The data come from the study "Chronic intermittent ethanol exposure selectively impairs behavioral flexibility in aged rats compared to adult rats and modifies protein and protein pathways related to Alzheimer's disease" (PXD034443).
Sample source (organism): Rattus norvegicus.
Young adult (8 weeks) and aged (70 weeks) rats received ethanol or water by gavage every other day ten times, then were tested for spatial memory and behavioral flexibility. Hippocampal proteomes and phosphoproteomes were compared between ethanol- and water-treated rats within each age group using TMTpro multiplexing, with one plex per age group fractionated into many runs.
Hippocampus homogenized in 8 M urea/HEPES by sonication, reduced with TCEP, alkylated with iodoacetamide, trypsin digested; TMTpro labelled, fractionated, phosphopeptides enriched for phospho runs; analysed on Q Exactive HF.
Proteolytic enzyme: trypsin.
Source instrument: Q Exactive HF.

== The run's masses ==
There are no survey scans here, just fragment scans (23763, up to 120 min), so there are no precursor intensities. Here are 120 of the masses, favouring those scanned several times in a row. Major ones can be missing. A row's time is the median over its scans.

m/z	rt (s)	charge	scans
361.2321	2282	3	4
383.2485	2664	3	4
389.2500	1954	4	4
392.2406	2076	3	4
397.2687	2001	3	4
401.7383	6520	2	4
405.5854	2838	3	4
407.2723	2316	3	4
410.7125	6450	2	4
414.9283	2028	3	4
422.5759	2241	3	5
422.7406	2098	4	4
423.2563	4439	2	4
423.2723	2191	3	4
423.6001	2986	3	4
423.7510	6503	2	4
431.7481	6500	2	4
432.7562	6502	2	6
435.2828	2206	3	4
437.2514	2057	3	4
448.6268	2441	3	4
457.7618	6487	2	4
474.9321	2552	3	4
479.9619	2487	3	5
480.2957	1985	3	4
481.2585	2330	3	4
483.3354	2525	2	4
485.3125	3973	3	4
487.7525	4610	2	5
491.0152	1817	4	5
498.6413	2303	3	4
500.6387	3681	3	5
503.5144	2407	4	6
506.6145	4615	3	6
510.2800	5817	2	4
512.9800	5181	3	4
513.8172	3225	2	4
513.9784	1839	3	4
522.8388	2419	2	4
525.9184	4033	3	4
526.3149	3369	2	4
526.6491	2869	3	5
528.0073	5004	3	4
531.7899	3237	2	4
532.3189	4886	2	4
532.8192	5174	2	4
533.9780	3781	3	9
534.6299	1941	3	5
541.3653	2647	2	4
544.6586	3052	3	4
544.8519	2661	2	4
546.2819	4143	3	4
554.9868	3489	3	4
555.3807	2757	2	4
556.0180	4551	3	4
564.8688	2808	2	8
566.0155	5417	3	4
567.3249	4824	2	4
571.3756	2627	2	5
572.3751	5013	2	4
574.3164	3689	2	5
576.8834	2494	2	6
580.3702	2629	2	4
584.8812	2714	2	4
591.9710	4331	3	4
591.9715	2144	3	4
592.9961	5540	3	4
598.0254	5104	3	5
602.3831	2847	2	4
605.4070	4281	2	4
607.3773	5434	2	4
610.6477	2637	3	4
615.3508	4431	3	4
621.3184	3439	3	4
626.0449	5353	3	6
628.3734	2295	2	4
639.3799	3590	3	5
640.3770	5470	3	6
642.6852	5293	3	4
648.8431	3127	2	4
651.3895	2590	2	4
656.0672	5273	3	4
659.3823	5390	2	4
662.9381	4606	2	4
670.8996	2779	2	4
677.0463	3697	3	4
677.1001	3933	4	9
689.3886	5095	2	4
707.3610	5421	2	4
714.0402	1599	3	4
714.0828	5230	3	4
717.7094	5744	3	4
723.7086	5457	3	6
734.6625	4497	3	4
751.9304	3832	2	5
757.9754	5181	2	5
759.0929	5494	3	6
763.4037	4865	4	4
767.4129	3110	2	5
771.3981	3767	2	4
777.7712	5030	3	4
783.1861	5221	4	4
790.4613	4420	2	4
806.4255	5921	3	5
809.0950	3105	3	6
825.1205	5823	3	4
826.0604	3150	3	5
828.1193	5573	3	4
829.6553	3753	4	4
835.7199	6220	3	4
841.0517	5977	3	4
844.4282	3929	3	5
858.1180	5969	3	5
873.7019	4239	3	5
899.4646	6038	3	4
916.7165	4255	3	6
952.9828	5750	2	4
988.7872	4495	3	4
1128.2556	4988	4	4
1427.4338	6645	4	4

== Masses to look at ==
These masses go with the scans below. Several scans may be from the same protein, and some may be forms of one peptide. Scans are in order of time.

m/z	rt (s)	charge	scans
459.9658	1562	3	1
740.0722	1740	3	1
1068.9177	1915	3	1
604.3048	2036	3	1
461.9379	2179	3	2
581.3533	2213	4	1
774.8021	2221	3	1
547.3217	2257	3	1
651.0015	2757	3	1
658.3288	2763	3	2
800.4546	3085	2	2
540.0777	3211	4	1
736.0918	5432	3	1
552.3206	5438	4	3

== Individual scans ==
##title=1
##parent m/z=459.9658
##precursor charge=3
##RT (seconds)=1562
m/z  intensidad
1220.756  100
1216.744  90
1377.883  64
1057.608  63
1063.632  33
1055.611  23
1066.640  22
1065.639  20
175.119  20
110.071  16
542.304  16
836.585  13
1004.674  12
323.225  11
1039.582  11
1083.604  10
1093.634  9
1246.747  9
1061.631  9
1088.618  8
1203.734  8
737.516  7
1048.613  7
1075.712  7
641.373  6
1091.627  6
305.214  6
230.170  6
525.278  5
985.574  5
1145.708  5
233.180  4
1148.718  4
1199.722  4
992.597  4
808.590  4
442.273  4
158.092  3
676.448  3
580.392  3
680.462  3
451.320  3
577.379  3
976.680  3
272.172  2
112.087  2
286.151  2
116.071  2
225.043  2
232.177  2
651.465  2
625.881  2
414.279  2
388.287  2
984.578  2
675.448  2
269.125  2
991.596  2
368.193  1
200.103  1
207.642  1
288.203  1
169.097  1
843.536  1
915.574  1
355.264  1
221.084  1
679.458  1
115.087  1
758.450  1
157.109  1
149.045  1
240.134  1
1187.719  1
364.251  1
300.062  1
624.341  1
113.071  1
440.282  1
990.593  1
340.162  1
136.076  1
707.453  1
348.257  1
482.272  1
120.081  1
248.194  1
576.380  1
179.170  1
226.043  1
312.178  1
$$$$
Interpreted peaks:
175.119  y_1 +R
542.304  y_5
641.373  y_6 +V
737.516  b_1 +[TMTpro]-K[TMTpro]
836.585  b_2 +V
1004.674  b_4 +PA
1075.712  b_5 +A
157.109  y_1-H2O
158.092  y_1-NH3
286.151  y_2-NH3
525.278  y_5-NH3
624.341  y_6-NH3
808.590  a_2
976.680  a_4
1377.883  prec
112.087  Imm-R-NH3
305.214  tag ion
Interpretation: [TMTpro]-K[TMTpro]VPAAQR
Probability correct: 0.90
Protein: Heterochromatin protein 1-binding protein 3 (Hp1bp3, Q6P747)

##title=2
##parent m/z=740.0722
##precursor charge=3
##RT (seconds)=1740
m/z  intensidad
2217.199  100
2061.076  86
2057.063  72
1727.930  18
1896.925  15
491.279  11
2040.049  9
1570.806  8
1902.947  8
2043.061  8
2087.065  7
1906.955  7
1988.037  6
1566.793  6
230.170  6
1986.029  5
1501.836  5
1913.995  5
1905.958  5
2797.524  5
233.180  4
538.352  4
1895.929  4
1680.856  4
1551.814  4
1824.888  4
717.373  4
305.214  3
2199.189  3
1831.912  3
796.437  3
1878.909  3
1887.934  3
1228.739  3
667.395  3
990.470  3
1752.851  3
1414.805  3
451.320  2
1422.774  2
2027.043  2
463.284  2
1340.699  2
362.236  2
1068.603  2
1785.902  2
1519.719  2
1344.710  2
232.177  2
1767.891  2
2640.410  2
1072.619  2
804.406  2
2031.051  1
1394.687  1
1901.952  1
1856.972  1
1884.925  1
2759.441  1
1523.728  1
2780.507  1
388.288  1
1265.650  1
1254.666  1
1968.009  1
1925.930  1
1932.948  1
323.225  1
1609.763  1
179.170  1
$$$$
Interpreted peaks:
451.320  y_1 +K[TMTpro]
538.352  y_2 +S
667.395  y_3 +E
796.437  y_4 +E
1228.739  y_5 +K[TMTpro]
1414.805  y_7 +GE
1501.836  y_8 +S
1727.930  y_10 +PE
1856.972  y_11 +E
362.236  b_1 +[TMTpro]-G
491.279  b_2 +E
717.373  b_4 +PE
804.406  b_5 +S
990.470  b_7 +GE
1422.774  b_8 +K[TMTpro]
1551.814  b_9 +E
1680.856  b_10 +E
1767.891  b_11 +S
463.284  a_2
305.214  tag ion
Interpretation: [TMTpro]-GEPESGEK[TMTpro]EESK[TMTpro]
Probability correct: 0.99
Protein: Heterochromatin protein 1-binding protein 3 (Hp1bp3, Q6P747)

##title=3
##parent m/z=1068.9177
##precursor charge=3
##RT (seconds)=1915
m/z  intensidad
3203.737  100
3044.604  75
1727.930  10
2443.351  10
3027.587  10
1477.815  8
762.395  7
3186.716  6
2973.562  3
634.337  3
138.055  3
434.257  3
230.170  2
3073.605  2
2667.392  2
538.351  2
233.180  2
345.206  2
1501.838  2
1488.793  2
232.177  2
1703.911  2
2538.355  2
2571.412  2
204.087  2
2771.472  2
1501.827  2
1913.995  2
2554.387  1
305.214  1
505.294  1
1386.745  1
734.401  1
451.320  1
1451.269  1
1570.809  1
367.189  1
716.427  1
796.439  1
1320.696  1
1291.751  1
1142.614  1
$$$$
Against scan 2, the neutral mass is about 986.54 Da heavier. Recurring here: that scan's y_1, y_2, y_4, y_8 and y_10. Shifted by that mass: scan 2's b_2 to 1477.815 (b_8 here), b_4 to 1703.911 (b_10 here), b_9 to 2538.355 (b_15 here), b_10 to 2667.392 (b_16 here).
Interpreted peaks:
451.320  y_1 +K[TMTpro]
538.351  y_2 +S
796.439  y_4 +EE
1501.838  y_8
1727.930  y_10 +PE
1913.995  y_12 +GE
2443.351  y_14 +PK[TMTpro]
2571.412  y_15 +Q
2771.472  y_17 +AE
434.257  b_1 +[TMTpro]-E
505.294  b_2 +A
634.337  b_3 +E
762.395  b_4 +Q
1291.751  b_6 +PK[TMTpro]
1477.815  b_8 +GE
1703.911  b_10 +PE
2538.355  b_15
2667.392  b_16 +E
2554.387  y_15-NH3
734.401  a_4
716.427  internal PK[TMTpro]GE
305.214  tag ion
Interpretation: [TMTpro]-EAEQPK[TMTpro]GEPESGEK[TMTpro]EESK[TMTpro]
Probability correct: 0.99
Protein: Heterochromatin protein 1-binding protein 3 (Hp1bp3, Q6P747)

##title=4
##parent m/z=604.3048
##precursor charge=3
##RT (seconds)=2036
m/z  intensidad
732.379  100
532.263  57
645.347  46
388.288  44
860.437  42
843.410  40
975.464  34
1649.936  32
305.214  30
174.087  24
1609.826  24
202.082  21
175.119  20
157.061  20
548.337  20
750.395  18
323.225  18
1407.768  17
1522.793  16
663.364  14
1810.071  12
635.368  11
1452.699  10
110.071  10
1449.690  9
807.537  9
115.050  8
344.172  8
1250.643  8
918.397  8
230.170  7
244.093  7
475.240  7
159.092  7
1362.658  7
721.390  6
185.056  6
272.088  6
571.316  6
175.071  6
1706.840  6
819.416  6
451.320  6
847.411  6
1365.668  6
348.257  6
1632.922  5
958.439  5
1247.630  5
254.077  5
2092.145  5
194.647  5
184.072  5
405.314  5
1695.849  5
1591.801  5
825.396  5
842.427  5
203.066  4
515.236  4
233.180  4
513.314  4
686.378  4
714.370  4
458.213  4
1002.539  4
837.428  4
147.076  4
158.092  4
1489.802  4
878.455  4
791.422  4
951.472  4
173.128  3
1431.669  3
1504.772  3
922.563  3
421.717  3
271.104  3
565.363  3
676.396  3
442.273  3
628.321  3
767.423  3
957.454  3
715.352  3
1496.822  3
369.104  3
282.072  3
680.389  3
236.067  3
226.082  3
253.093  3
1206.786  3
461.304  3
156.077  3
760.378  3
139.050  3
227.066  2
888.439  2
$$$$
Interpreted peaks:
175.119  y_1 +R
475.240  y_3 +NW
532.263  y_4 +G
645.347  y_5 +L
732.379  y_6 +S
860.437  y_7 +Q
975.464  y_8 +D
1407.768  y_9 +K[TMTpro]
1522.793  y_10 +D
1609.826  y_11 +S
202.082  b_2 +NS
951.472  b_6
158.092  y_1-NH3
344.172  y_2-NH3
458.213  y_3-NH3
515.236  y_4-NH3
628.321  y_5-NH3
714.370  y_6-H2O
715.352  y_6-NH3
842.427  y_7-H2O
843.410  y_7-NH3
421.717  y_7-H2O²⁺
957.454  y_8-H2O
958.439  y_8-NH3
1504.772  y_10-H2O
184.072  b_2-H2O
185.056  b_2-NH3
271.104  b_3-H2O
272.088  b_3-NH3
819.416  b_5-NH3
174.087  a_2
147.076  internal SS-CO
157.061  internal SS-H2O
175.071  internal SS
203.066  internal SD
244.093  internal DQ
548.337  internal DK[TMTpro]
635.368  internal SDK[TMTpro]
663.364  internal DK[TMTpro]D
676.396  internal K[TMTpro]DQ
750.395  internal SDK[TMTpro]D
791.422  internal DK[TMTpro]DQ
159.092  Imm-W
305.214  tag ion
Interpretation: NSSDK[TMTpro]DQSLGNWR
Probability correct: 0.99
Protein: Lamin B2 (Lmnb2, A0ABK0L756)

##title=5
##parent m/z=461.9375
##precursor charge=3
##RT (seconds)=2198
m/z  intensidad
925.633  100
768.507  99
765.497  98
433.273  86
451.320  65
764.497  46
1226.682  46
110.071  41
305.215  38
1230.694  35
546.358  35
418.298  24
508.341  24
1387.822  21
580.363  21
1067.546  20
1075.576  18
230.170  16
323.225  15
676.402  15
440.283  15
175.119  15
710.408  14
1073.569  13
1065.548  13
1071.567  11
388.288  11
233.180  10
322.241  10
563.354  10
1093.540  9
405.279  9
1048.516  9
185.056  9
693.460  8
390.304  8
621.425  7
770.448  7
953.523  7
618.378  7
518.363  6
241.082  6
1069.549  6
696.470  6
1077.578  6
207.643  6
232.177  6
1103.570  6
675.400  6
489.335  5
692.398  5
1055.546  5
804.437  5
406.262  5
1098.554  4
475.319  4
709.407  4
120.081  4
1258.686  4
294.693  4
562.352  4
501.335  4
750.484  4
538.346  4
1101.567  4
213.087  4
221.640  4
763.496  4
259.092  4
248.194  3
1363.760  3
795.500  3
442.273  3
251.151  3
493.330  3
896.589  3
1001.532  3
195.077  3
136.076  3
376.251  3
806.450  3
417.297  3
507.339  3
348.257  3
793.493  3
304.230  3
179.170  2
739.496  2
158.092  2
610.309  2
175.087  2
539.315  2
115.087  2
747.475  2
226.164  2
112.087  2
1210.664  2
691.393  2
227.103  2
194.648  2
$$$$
Interpreted peaks:
451.320  y_1 +K[TMTpro]
226.164  y_1²⁺
580.363  y_2 +E
709.407  y_3 +E
418.298  b_1 +[TMTpro]-L
475.319  b_2 +G
675.400  b_4 +EA
804.437  b_5 +E
562.352  y_2-H2O
691.393  y_3-H2O
390.304  a_1
692.398  prec²⁺
305.215  tag ion
Interpretation: [TMTpro]-LGEAEEK[TMTpro]
Probability correct: 0.55
Also possible: anything else, probability 0.45
Protein: Homeobox protein cut-like (Cux2, A0ABK0LCK9), if the peptide is right

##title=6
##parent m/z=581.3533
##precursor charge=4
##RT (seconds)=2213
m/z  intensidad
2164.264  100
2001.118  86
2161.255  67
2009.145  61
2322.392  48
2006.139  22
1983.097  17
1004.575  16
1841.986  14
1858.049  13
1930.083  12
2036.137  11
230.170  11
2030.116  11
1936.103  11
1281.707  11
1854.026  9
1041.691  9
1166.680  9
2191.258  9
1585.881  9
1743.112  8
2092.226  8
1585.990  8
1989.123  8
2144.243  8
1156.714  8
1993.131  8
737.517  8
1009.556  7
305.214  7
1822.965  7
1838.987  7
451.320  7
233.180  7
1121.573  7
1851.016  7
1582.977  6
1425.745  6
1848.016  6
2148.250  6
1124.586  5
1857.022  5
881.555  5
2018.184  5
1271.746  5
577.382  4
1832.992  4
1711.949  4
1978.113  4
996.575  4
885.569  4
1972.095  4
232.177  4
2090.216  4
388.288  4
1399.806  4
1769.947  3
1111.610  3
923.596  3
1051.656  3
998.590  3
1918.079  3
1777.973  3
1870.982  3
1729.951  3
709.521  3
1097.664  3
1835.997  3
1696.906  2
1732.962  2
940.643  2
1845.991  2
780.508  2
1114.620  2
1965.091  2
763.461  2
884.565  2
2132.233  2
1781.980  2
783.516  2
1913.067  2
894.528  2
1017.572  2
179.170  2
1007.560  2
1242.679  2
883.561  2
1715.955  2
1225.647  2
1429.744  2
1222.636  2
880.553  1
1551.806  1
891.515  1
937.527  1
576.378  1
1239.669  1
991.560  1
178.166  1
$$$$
Interpreted peaks:
451.320  y_1 +K[TMTpro]
940.643  y_3 +GK[TMTpro]
1041.691  y_4 +T
1156.714  y_5 +D
1271.746  y_6 +D
1399.806  y_7 +Q
1585.881  y_8 +W
737.517  b_1 +[TMTpro]-K[TMTpro]
923.596  b_2 +W
1051.656  b_3 +Q
1166.680  b_4 +D
1281.707  b_5 +D
709.521  a_1
2322.392  prec
305.214  tag ion
Interpretation: [TMTpro]-K[TMTpro]WQDDTGK[TMTpro]K[TMTpro]
Probability correct: 0.90
Protein: Large ribosomal subunit protein uL3 (Rpl3, P21531)

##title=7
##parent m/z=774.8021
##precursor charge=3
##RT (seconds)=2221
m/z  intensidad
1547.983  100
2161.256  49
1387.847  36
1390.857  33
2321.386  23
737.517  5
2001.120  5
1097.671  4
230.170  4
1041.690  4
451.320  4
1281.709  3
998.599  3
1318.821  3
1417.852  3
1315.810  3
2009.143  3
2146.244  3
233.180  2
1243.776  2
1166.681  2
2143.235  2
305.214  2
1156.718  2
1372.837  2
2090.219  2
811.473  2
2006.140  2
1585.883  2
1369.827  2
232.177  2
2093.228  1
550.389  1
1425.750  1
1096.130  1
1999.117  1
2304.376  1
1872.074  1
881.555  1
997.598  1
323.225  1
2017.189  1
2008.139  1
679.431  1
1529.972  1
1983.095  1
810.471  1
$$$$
The same neutral mass as scan 6, in a different charge state and at about the same time. Shared peaks include that scan's b_1, b_4, b_5, y_1, y_4, y_5 and y_8.
Interpreted peaks:
451.320  y_1 +K[TMTpro]
1041.690  y_4 +TGK[TMTpro]
1156.718  y_5 +D
1585.883  y_8 +WQD
737.517  b_1 +[TMTpro]-K[TMTpro]
1166.681  b_4 +WQD
1281.709  b_5 +D
1872.074  b_8 +TGK[TMTpro]
305.214  tag ion
Interpretation: [TMTpro]-K[TMTpro]WQDDTGK[TMTpro]K[TMTpro]
Probability correct: 0.90
Protein: Large ribosomal subunit protein uL3 (Rpl3, P21531)

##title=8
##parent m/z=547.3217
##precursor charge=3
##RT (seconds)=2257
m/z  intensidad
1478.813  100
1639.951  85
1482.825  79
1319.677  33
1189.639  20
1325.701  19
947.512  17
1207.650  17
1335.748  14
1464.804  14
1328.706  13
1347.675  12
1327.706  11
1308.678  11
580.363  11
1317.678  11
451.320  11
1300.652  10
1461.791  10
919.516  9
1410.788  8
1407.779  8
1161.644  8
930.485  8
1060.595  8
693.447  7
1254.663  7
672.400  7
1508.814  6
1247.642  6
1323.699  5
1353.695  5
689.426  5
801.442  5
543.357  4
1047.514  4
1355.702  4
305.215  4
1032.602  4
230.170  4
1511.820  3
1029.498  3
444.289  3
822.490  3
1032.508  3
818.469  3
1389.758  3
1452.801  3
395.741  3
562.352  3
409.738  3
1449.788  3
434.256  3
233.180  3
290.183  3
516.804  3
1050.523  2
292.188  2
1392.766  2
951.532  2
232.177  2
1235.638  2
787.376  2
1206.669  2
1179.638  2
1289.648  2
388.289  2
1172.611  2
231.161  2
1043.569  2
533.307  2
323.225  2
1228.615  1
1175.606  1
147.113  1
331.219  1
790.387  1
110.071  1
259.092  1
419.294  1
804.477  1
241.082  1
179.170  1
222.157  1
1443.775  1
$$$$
Interpreted peaks:
451.320  y_1 +K[TMTpro]
580.363  y_2 +E
693.447  y_3 +L
822.490  y_4 +E
951.532  y_5 +E
1179.638  y_7 +VE
231.161  b_1²⁺ +[TMTpro]-R
689.426  b_3 +VE
818.469  b_4 +E
409.738  b_4²⁺
947.512  b_5 +E
1060.595  b_6 +L
1189.639  b_7 +E
562.352  y_2-H2O
804.477  y_4-H2O
543.357  b_2-NH3
672.400  b_3-NH3
801.442  b_4-NH3
930.485  b_5-NH3
1043.569  b_6-NH3
1172.611  b_7-NH3
919.516  a_5
1032.602  a_6
1161.644  a_7
1639.951  prec
305.215  tag ion
Interpretation: [TMTpro]-RVEEELEK[TMTpro]
Probability correct: 0.99
Protein: Arginine and glutamate-rich protein 1 (Arglu1, Q5BJT0)

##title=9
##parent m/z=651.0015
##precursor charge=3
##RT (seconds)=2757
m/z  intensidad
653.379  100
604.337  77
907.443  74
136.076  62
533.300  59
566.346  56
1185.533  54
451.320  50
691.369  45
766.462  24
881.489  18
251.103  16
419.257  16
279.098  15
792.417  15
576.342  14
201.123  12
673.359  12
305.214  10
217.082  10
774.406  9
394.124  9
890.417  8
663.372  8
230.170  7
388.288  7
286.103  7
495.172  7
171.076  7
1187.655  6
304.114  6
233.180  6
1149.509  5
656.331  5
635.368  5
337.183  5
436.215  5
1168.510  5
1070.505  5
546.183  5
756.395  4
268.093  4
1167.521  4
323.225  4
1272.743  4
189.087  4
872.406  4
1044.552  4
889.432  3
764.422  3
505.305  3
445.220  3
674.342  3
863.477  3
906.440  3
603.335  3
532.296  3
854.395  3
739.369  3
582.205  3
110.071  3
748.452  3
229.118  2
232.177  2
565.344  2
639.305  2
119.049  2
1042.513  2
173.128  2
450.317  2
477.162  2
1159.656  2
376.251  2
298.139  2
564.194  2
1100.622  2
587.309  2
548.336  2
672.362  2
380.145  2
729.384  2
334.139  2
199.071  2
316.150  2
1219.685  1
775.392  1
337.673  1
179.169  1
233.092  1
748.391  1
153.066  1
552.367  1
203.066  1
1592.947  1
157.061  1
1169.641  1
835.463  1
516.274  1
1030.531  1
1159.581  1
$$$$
Interpreted peaks:
451.320  y_1 +K[TMTpro]
566.346  y_2 +D
653.379  y_3 +S
766.462  y_4 +L
881.489  y_5 +D
1044.552  y_6 +Y
1159.581  y_7 +D
419.257  b_1 +[TMTpro]-N
533.300  b_2 +N
604.337  b_3 +A
691.369  b_4 +S
792.417  b_5 +T
907.443  b_6 +D
1070.505  b_7 +Y
1185.533  b_8 +D
548.336  y_2-H2O
635.368  y_3-H2O
748.452  y_4-H2O
863.477  y_5-H2O
516.274  b_2-NH3
587.309  b_3-NH3
673.359  b_4-H2O
774.406  b_5-H2O
775.392  b_5-NH3
889.432  b_6-H2O
890.417  b_6-NH3
1167.521  b_8-H2O
1168.510  b_8-NH3
505.305  a_2
576.342  a_3
663.372  a_4
764.422  a_5
1042.513  a_7
171.076  internal ST-H2O
173.128  internal LS-CO
189.087  internal ST
199.071  internal TD-H2O
201.123  internal LS
203.066  internal SD
217.082  internal TD
229.118  internal DL
251.103  internal DY-CO
279.098  internal DY
286.103  internal STD-H2O
298.139  internal DLS-H2O
304.114  internal STD
316.150  internal DLS
380.145  internal TDY
394.124  internal DYD
495.172  internal TDYD
136.076  Imm-Y
305.214  tag ion
Interpretation: [TMTpro]-NNASTDYDLSDK[TMTpro]
Probability correct: 0.99
Protein: Large ribosomal subunit protein uL3 (Rpl3, P21531)

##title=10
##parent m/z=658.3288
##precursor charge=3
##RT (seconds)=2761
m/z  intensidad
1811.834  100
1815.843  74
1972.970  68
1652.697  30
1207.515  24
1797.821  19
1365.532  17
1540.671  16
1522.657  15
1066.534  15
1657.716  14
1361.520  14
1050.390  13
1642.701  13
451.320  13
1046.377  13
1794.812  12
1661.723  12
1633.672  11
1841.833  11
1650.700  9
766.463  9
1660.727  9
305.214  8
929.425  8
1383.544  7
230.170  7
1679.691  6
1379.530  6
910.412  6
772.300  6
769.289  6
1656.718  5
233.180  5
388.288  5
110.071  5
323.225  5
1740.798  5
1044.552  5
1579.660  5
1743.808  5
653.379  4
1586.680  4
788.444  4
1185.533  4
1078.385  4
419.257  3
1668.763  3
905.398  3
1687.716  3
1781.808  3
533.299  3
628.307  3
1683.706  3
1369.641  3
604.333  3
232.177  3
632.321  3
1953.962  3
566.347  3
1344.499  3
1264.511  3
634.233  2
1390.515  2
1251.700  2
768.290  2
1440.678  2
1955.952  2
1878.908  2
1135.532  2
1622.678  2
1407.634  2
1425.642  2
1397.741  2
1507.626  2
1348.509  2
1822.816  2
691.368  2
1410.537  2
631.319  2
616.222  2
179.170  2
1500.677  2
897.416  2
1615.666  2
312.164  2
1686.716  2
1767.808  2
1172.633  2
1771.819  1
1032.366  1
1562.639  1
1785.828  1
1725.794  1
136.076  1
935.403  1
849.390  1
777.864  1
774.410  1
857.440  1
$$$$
Interpreted peaks:
451.320  y_1 +K[TMTpro]
566.347  y_2 +D
653.379  y_3 +S
766.463  y_4 +L
1044.552  y_6 +YD
1369.641  y_9 +STD[Cation:Na]
1440.678  y_10 +A
777.864  y_11²⁺ +N
419.257  b_1 +[TMTpro]-N
533.299  b_2 +N
604.333  b_3 +A
691.368  b_4 +S
929.425  b_6 +TD[Cation:Na]
1207.515  b_8 +YD
1407.634  b_10 +LS
1522.657  b_11 +D
774.410  b_5-H2O
1972.970  prec
136.076  Imm-Y
305.214  tag ion
Interpretation: [TMTpro]-NNASTDYDLSDK[TMTpro] with a sodium ion in place of a proton (+21.982 Da); the site is not settled
Probability correct: 0.40
Also possible: anything else, probability 0.60
Protein: Large ribosomal subunit protein uL3 (Rpl3, P21531), if the peptide is right

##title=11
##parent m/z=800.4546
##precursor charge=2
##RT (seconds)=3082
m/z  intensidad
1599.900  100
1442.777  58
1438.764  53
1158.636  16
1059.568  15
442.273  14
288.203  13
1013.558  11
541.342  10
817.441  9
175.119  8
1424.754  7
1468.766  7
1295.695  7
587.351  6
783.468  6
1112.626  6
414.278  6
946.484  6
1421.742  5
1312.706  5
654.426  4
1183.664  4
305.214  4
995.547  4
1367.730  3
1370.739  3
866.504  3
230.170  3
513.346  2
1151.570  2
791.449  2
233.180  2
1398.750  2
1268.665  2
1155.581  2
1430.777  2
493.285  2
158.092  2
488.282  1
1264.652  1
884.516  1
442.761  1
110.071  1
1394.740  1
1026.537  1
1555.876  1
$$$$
Interpreted peaks:
175.119  y_1 +R
288.203  y_2 +L
488.282  y_4 +AE
587.351  y_5 +V
817.441  y_7 +TE
946.484  y_8 +E
1059.568  y_9 +L
1158.636  y_10 +V
442.273  b_1 +[TMTpro]-H
541.342  b_2 +V
654.426  b_3 +L
783.468  b_4 +E
884.516  b_5 +T
442.761  b_5²⁺
1013.558  b_6 +E
1112.626  b_7 +V
1183.664  b_8 +A
1312.706  b_9 +E
158.092  y_1-NH3
866.504  b_5-H2O
995.547  b_6-H2O
414.278  a_1
513.346  a_2
791.449  prec-H2O²⁺
1599.900  prec
110.071  Imm-H
305.214  tag ion
Interpretation: [TMTpro]-HVLETEVAELR
Probability correct: 0.99
Protein: Lamin B2 (Lmnb2, A0ABK0L756)

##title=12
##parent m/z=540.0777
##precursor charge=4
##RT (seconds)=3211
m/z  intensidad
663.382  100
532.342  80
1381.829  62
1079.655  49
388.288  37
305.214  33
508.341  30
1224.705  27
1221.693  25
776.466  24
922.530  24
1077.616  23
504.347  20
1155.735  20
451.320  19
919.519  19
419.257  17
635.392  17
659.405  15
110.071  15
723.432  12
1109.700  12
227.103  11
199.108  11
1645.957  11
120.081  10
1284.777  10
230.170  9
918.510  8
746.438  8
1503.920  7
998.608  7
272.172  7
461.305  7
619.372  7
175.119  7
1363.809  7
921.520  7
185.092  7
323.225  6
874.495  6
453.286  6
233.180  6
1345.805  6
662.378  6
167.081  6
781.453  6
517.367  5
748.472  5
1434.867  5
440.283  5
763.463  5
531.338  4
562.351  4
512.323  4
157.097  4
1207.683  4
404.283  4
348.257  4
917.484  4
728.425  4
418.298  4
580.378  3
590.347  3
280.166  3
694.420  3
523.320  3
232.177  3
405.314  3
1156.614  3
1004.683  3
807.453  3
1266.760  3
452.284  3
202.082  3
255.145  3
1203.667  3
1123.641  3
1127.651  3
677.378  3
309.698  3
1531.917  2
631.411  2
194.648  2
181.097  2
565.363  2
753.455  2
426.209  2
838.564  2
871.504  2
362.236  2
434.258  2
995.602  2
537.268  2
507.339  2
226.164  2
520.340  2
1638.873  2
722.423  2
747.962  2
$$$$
Interpreted peaks:
451.320  y_1 +K[TMTpro]
226.164  y_1²⁺
508.341  y_2 +G
723.432  y_4 +SQ
1155.735  y_5 +K[TMTpro]
1284.777  y_6 +E
1381.829  y_7 +P
747.962  y_8²⁺ +L
362.236  b_1 +[TMTpro]-G
419.257  b_2 +G
532.342  b_3 +I
663.382  b_4 +M
776.466  b_5 +L
1434.867  b_8 +PEK[TMTpro]
619.372  y_3-NH3
1266.760  y_6-H2O
1363.809  y_7-H2O
504.347  a_3
748.472  a_5
199.108  internal PE-CO
227.103  internal PE
520.340  internal K[TMTpro]S
562.351  internal EK[TMTpro]
659.405  internal PEK[TMTpro]
746.438  internal PEK[TMTpro]S
874.495  internal PEK[TMTpro]SQ
305.214  tag ion
Interpretation: [TMTpro]-GGIMLPEK[TMTpro]SQGK[TMTpro]
Probability correct: 0.99
Protein: 10 kDa heat shock protein, mitochondrial (Hspe1, P26772)

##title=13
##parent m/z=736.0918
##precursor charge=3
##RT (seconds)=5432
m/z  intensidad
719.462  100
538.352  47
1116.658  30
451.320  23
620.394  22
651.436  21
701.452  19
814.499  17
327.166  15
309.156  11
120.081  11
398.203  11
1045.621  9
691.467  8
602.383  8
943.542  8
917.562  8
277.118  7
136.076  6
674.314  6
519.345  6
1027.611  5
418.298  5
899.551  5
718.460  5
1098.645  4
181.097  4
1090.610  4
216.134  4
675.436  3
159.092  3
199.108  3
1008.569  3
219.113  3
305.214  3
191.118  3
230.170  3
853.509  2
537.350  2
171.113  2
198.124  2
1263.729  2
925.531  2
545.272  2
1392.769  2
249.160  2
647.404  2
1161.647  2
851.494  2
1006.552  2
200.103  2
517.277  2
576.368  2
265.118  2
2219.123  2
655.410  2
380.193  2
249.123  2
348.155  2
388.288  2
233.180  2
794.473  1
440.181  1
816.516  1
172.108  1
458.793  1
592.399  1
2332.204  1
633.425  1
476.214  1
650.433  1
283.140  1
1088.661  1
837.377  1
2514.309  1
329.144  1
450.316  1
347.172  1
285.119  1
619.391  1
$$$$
Interpreted peaks:
451.320  y_1 +K[TMTpro]
538.352  y_2 +S
651.436  y_3 +L
814.499  y_4 +Y
943.542  y_5 +E
1090.610  y_6 +F
1161.647  y_7 +A
418.298  b_1 +[TMTpro]-L
519.345  b_2 +T
620.394  b_3 +T
719.462  b_4 +V
816.516  b_5 +P
917.562  b_6 +T
1045.621  b_7 +Q
1116.658  b_8 +A
1263.729  b_9 +F
1392.769  b_10 +E
633.425  y_3-H2O
925.531  y_5-H2O
602.383  b_3-H2O
701.452  b_4-H2O
899.551  b_6-H2O
1027.611  b_7-H2O
1098.645  b_8-H2O
592.399  a_3
691.467  a_4
1088.661  a_8
171.113  internal PT-CO
172.108  internal QA-CO
181.097  internal PT-H2O
191.118  internal AF-CO
199.108  internal PT
200.103  internal QA
219.113  internal AF
249.123  internal FE-CO
277.118  internal FE
309.156  internal PTQ-H2O
327.166  internal PTQ
347.172  internal QAF
348.155  internal AFE
398.203  internal PTQA
440.181  internal FEY
476.214  internal QAFE
545.272  internal PTQAF
674.314  internal PTQAFE
120.081  Imm-F
136.076  Imm-Y
305.214  tag ion
Interpretation: [TMTpro]-LTTVPTQAFEYLSK[TMTpro]
Probability correct: 0.99
Protein: Leucine-rich repeat-containing protein 4B (Lrrc4b, P0CC10)
Looks chimeric with: [TMTpro]-TIQFVDWC[Carbamidomethyl]PTGFK[TMTpro] (3+, m/z 736.40): b_3 647.404, y_3 655.410, b_4 794.473, y_5 853.509, b_6 1008.569

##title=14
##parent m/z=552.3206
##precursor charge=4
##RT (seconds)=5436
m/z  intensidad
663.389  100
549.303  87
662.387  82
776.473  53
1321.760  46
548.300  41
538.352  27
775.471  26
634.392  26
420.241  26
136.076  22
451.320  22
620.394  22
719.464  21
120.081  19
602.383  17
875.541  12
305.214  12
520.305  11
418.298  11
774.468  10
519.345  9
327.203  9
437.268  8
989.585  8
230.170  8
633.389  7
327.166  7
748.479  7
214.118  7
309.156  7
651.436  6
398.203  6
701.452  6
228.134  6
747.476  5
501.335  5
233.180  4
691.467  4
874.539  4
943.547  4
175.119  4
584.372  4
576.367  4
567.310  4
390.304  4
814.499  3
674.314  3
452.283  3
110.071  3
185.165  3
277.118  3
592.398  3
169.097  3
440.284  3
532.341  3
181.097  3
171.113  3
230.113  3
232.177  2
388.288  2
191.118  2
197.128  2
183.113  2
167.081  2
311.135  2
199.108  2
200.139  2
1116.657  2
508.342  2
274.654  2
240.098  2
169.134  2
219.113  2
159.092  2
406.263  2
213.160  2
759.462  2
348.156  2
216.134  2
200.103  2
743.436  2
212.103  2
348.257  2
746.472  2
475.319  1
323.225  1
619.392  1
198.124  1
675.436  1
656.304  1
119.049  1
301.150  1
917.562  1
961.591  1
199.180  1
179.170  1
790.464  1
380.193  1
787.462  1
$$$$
The same neutral mass as scan 13, in a different charge state and at about the same time. Recurring here: scan 13's b_4, b_6, b_8, y_1, y_2, y_3, y_4 and y_5.
Interpreted peaks:
451.320  y_1 +K[TMTpro]
538.352  y_2 +S
651.436  y_3 +L
814.499  y_4 +Y
943.547  y_5 +E
418.298  b_1 +[TMTpro]-L
519.345  b_2 +T
620.394  b_3 +T
719.464  b_4 +V
917.562  b_6 +PT
1116.657  b_8 +QA
501.335  b_2-H2O
602.383  b_3-H2O
701.452  b_4-H2O
390.304  a_1
592.398  a_3
691.467  a_4
301.150  internal TQA
309.156  internal PTQ-H2O
327.166  internal PTQ
348.156  internal AFE
398.203  internal PTQA
674.314  internal PTQAFE
120.081  Imm-F
136.076  Imm-Y
305.214  tag ion
Interpretation: [TMTpro]-LTTVPTQAFEYLSK[TMTpro]
Probability correct: 0.99
Protein: Leucine-rich repeat-containing protein 4B (Lrrc4b, P0CC10)

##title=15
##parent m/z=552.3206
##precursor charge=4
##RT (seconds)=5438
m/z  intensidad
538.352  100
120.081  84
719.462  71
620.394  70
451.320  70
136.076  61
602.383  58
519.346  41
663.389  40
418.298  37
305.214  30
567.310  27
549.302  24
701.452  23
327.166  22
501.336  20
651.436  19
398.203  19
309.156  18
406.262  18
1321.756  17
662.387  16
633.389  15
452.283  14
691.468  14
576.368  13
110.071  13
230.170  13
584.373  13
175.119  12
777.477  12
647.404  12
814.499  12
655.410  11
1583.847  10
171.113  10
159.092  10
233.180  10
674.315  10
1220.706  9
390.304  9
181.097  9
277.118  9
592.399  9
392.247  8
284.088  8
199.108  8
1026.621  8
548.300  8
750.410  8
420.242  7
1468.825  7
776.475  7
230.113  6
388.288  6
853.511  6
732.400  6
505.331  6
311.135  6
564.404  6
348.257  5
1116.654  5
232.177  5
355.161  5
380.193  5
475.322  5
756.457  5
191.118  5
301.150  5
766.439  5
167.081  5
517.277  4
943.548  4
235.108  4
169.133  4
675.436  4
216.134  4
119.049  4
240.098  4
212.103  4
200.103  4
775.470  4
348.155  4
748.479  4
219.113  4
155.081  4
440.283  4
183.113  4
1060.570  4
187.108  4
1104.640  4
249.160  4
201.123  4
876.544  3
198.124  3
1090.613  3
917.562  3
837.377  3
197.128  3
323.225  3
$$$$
Same precursor as scan 14 and at about the same time. Recurring here: that scan's b_4, b_6, b_8, y_1, y_2, y_3, y_4 and y_5.
Interpreted peaks:
451.320  y_1 +K[TMTpro]
538.352  y_2 +S
651.436  y_3 +L
814.499  y_4 +Y
943.548  y_5 +E
1090.613  y_6 +F
418.298  b_1 +[TMTpro]-L
519.346  b_2 +T
620.394  b_3 +T
719.462  b_4 +V
917.562  b_6 +PT
1116.654  b_8 +QA
501.336  b_2-H2O
602.383  b_3-H2O
701.452  b_4-H2O
390.304  a_1
592.399  a_3
691.468  a_4
169.133  internal VP-CO
171.113  internal PT-CO
181.097  internal PT-H2O
183.113  internal TV-H2O
191.118  internal AF-CO
197.128  internal VP
199.108  internal PT
200.103  internal QA
201.123  internal TV
212.103  internal TQ-H2O
219.113  internal AF
230.113  internal TQ
277.118  internal FE
301.150  internal TQA
309.156  internal PTQ-H2O
327.166  internal PTQ
348.155  internal AFE
398.203  internal PTQA
674.315  internal PTQAFE
120.081  Imm-F
136.076  Imm-Y
305.214  tag ion
Interpretation: [TMTpro]-LTTVPTQAFEYLSK[TMTpro]
Probability correct: 0.99
Protein: Leucine-rich repeat-containing protein 4B (Lrrc4b, P0CC10)

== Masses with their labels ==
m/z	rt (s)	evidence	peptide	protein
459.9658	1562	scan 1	[TMTpro]-K[TMTpro]VPAAQR	Hp1bp3
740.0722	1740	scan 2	[TMTpro]-GEPESGEK[TMTpro]EESK[TMTpro]	Hp1bp3
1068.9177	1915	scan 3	[TMTpro]-EAEQPK[TMTpro]GEPESGEK[TMTpro]EESK[TMTpro]	Hp1bp3
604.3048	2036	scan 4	NSSDK[TMTpro]DQSLGNWR	Lmnb2
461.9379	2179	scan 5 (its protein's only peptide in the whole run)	[TMTpro]-LGEAEEK[TMTpro] (uncertain)	Cux2, if the peptide is right (rests on one peptide)
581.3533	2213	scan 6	[TMTpro]-K[TMTpro]WQDDTGK[TMTpro]K[TMTpro]	Rpl3
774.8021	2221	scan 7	[TMTpro]-K[TMTpro]WQDDTGK[TMTpro]K[TMTpro]	Rpl3
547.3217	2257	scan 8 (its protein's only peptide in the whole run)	[TMTpro]-RVEEELEK[TMTpro]	Arglu1 (rests on one peptide)
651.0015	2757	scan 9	[TMTpro]-NNASTDYDLSDK[TMTpro]	Rpl3
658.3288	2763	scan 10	[TMTpro]-NNASTDYDLSDK[TMTpro], carrying a sodium ion in place of a proton (+21.982 Da) at an undetermined site (only a guess)	Rpl3, if the peptide is right
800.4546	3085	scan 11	[TMTpro]-HVLETEVAELR	Lmnb2
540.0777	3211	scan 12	[TMTpro]-GGIMLPEK[TMTpro]SQGK[TMTpro]	Hspe1
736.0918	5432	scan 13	[TMTpro]-LTTVPTQAFEYLSK[TMTpro]	Lrrc4b
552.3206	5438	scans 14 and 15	[TMTpro]-LTTVPTQAFEYLSK[TMTpro]	Lrrc4b

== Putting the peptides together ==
- Scans 1, 2 and 3: 3 peptides of Heterochromatin protein 1-binding protein 3 (Hp1bp3, Q6P747). These scans cover residues 92-109 and 481-487 of its 553 residues.
- Scans 4 and 11: 2 peptides of Lamin B2 (Lmnb2, A0ABK0L756). These scans cover residues 136-146 and 455-467 of its 585 residues.
- Scans 6, 7 and 9: 2 peptides of Large ribosomal subunit protein uL3 (Rpl3, P21531). These scans cover residues 136-144 and 301-312 of its 403 residues. Scan 10 may belong here too.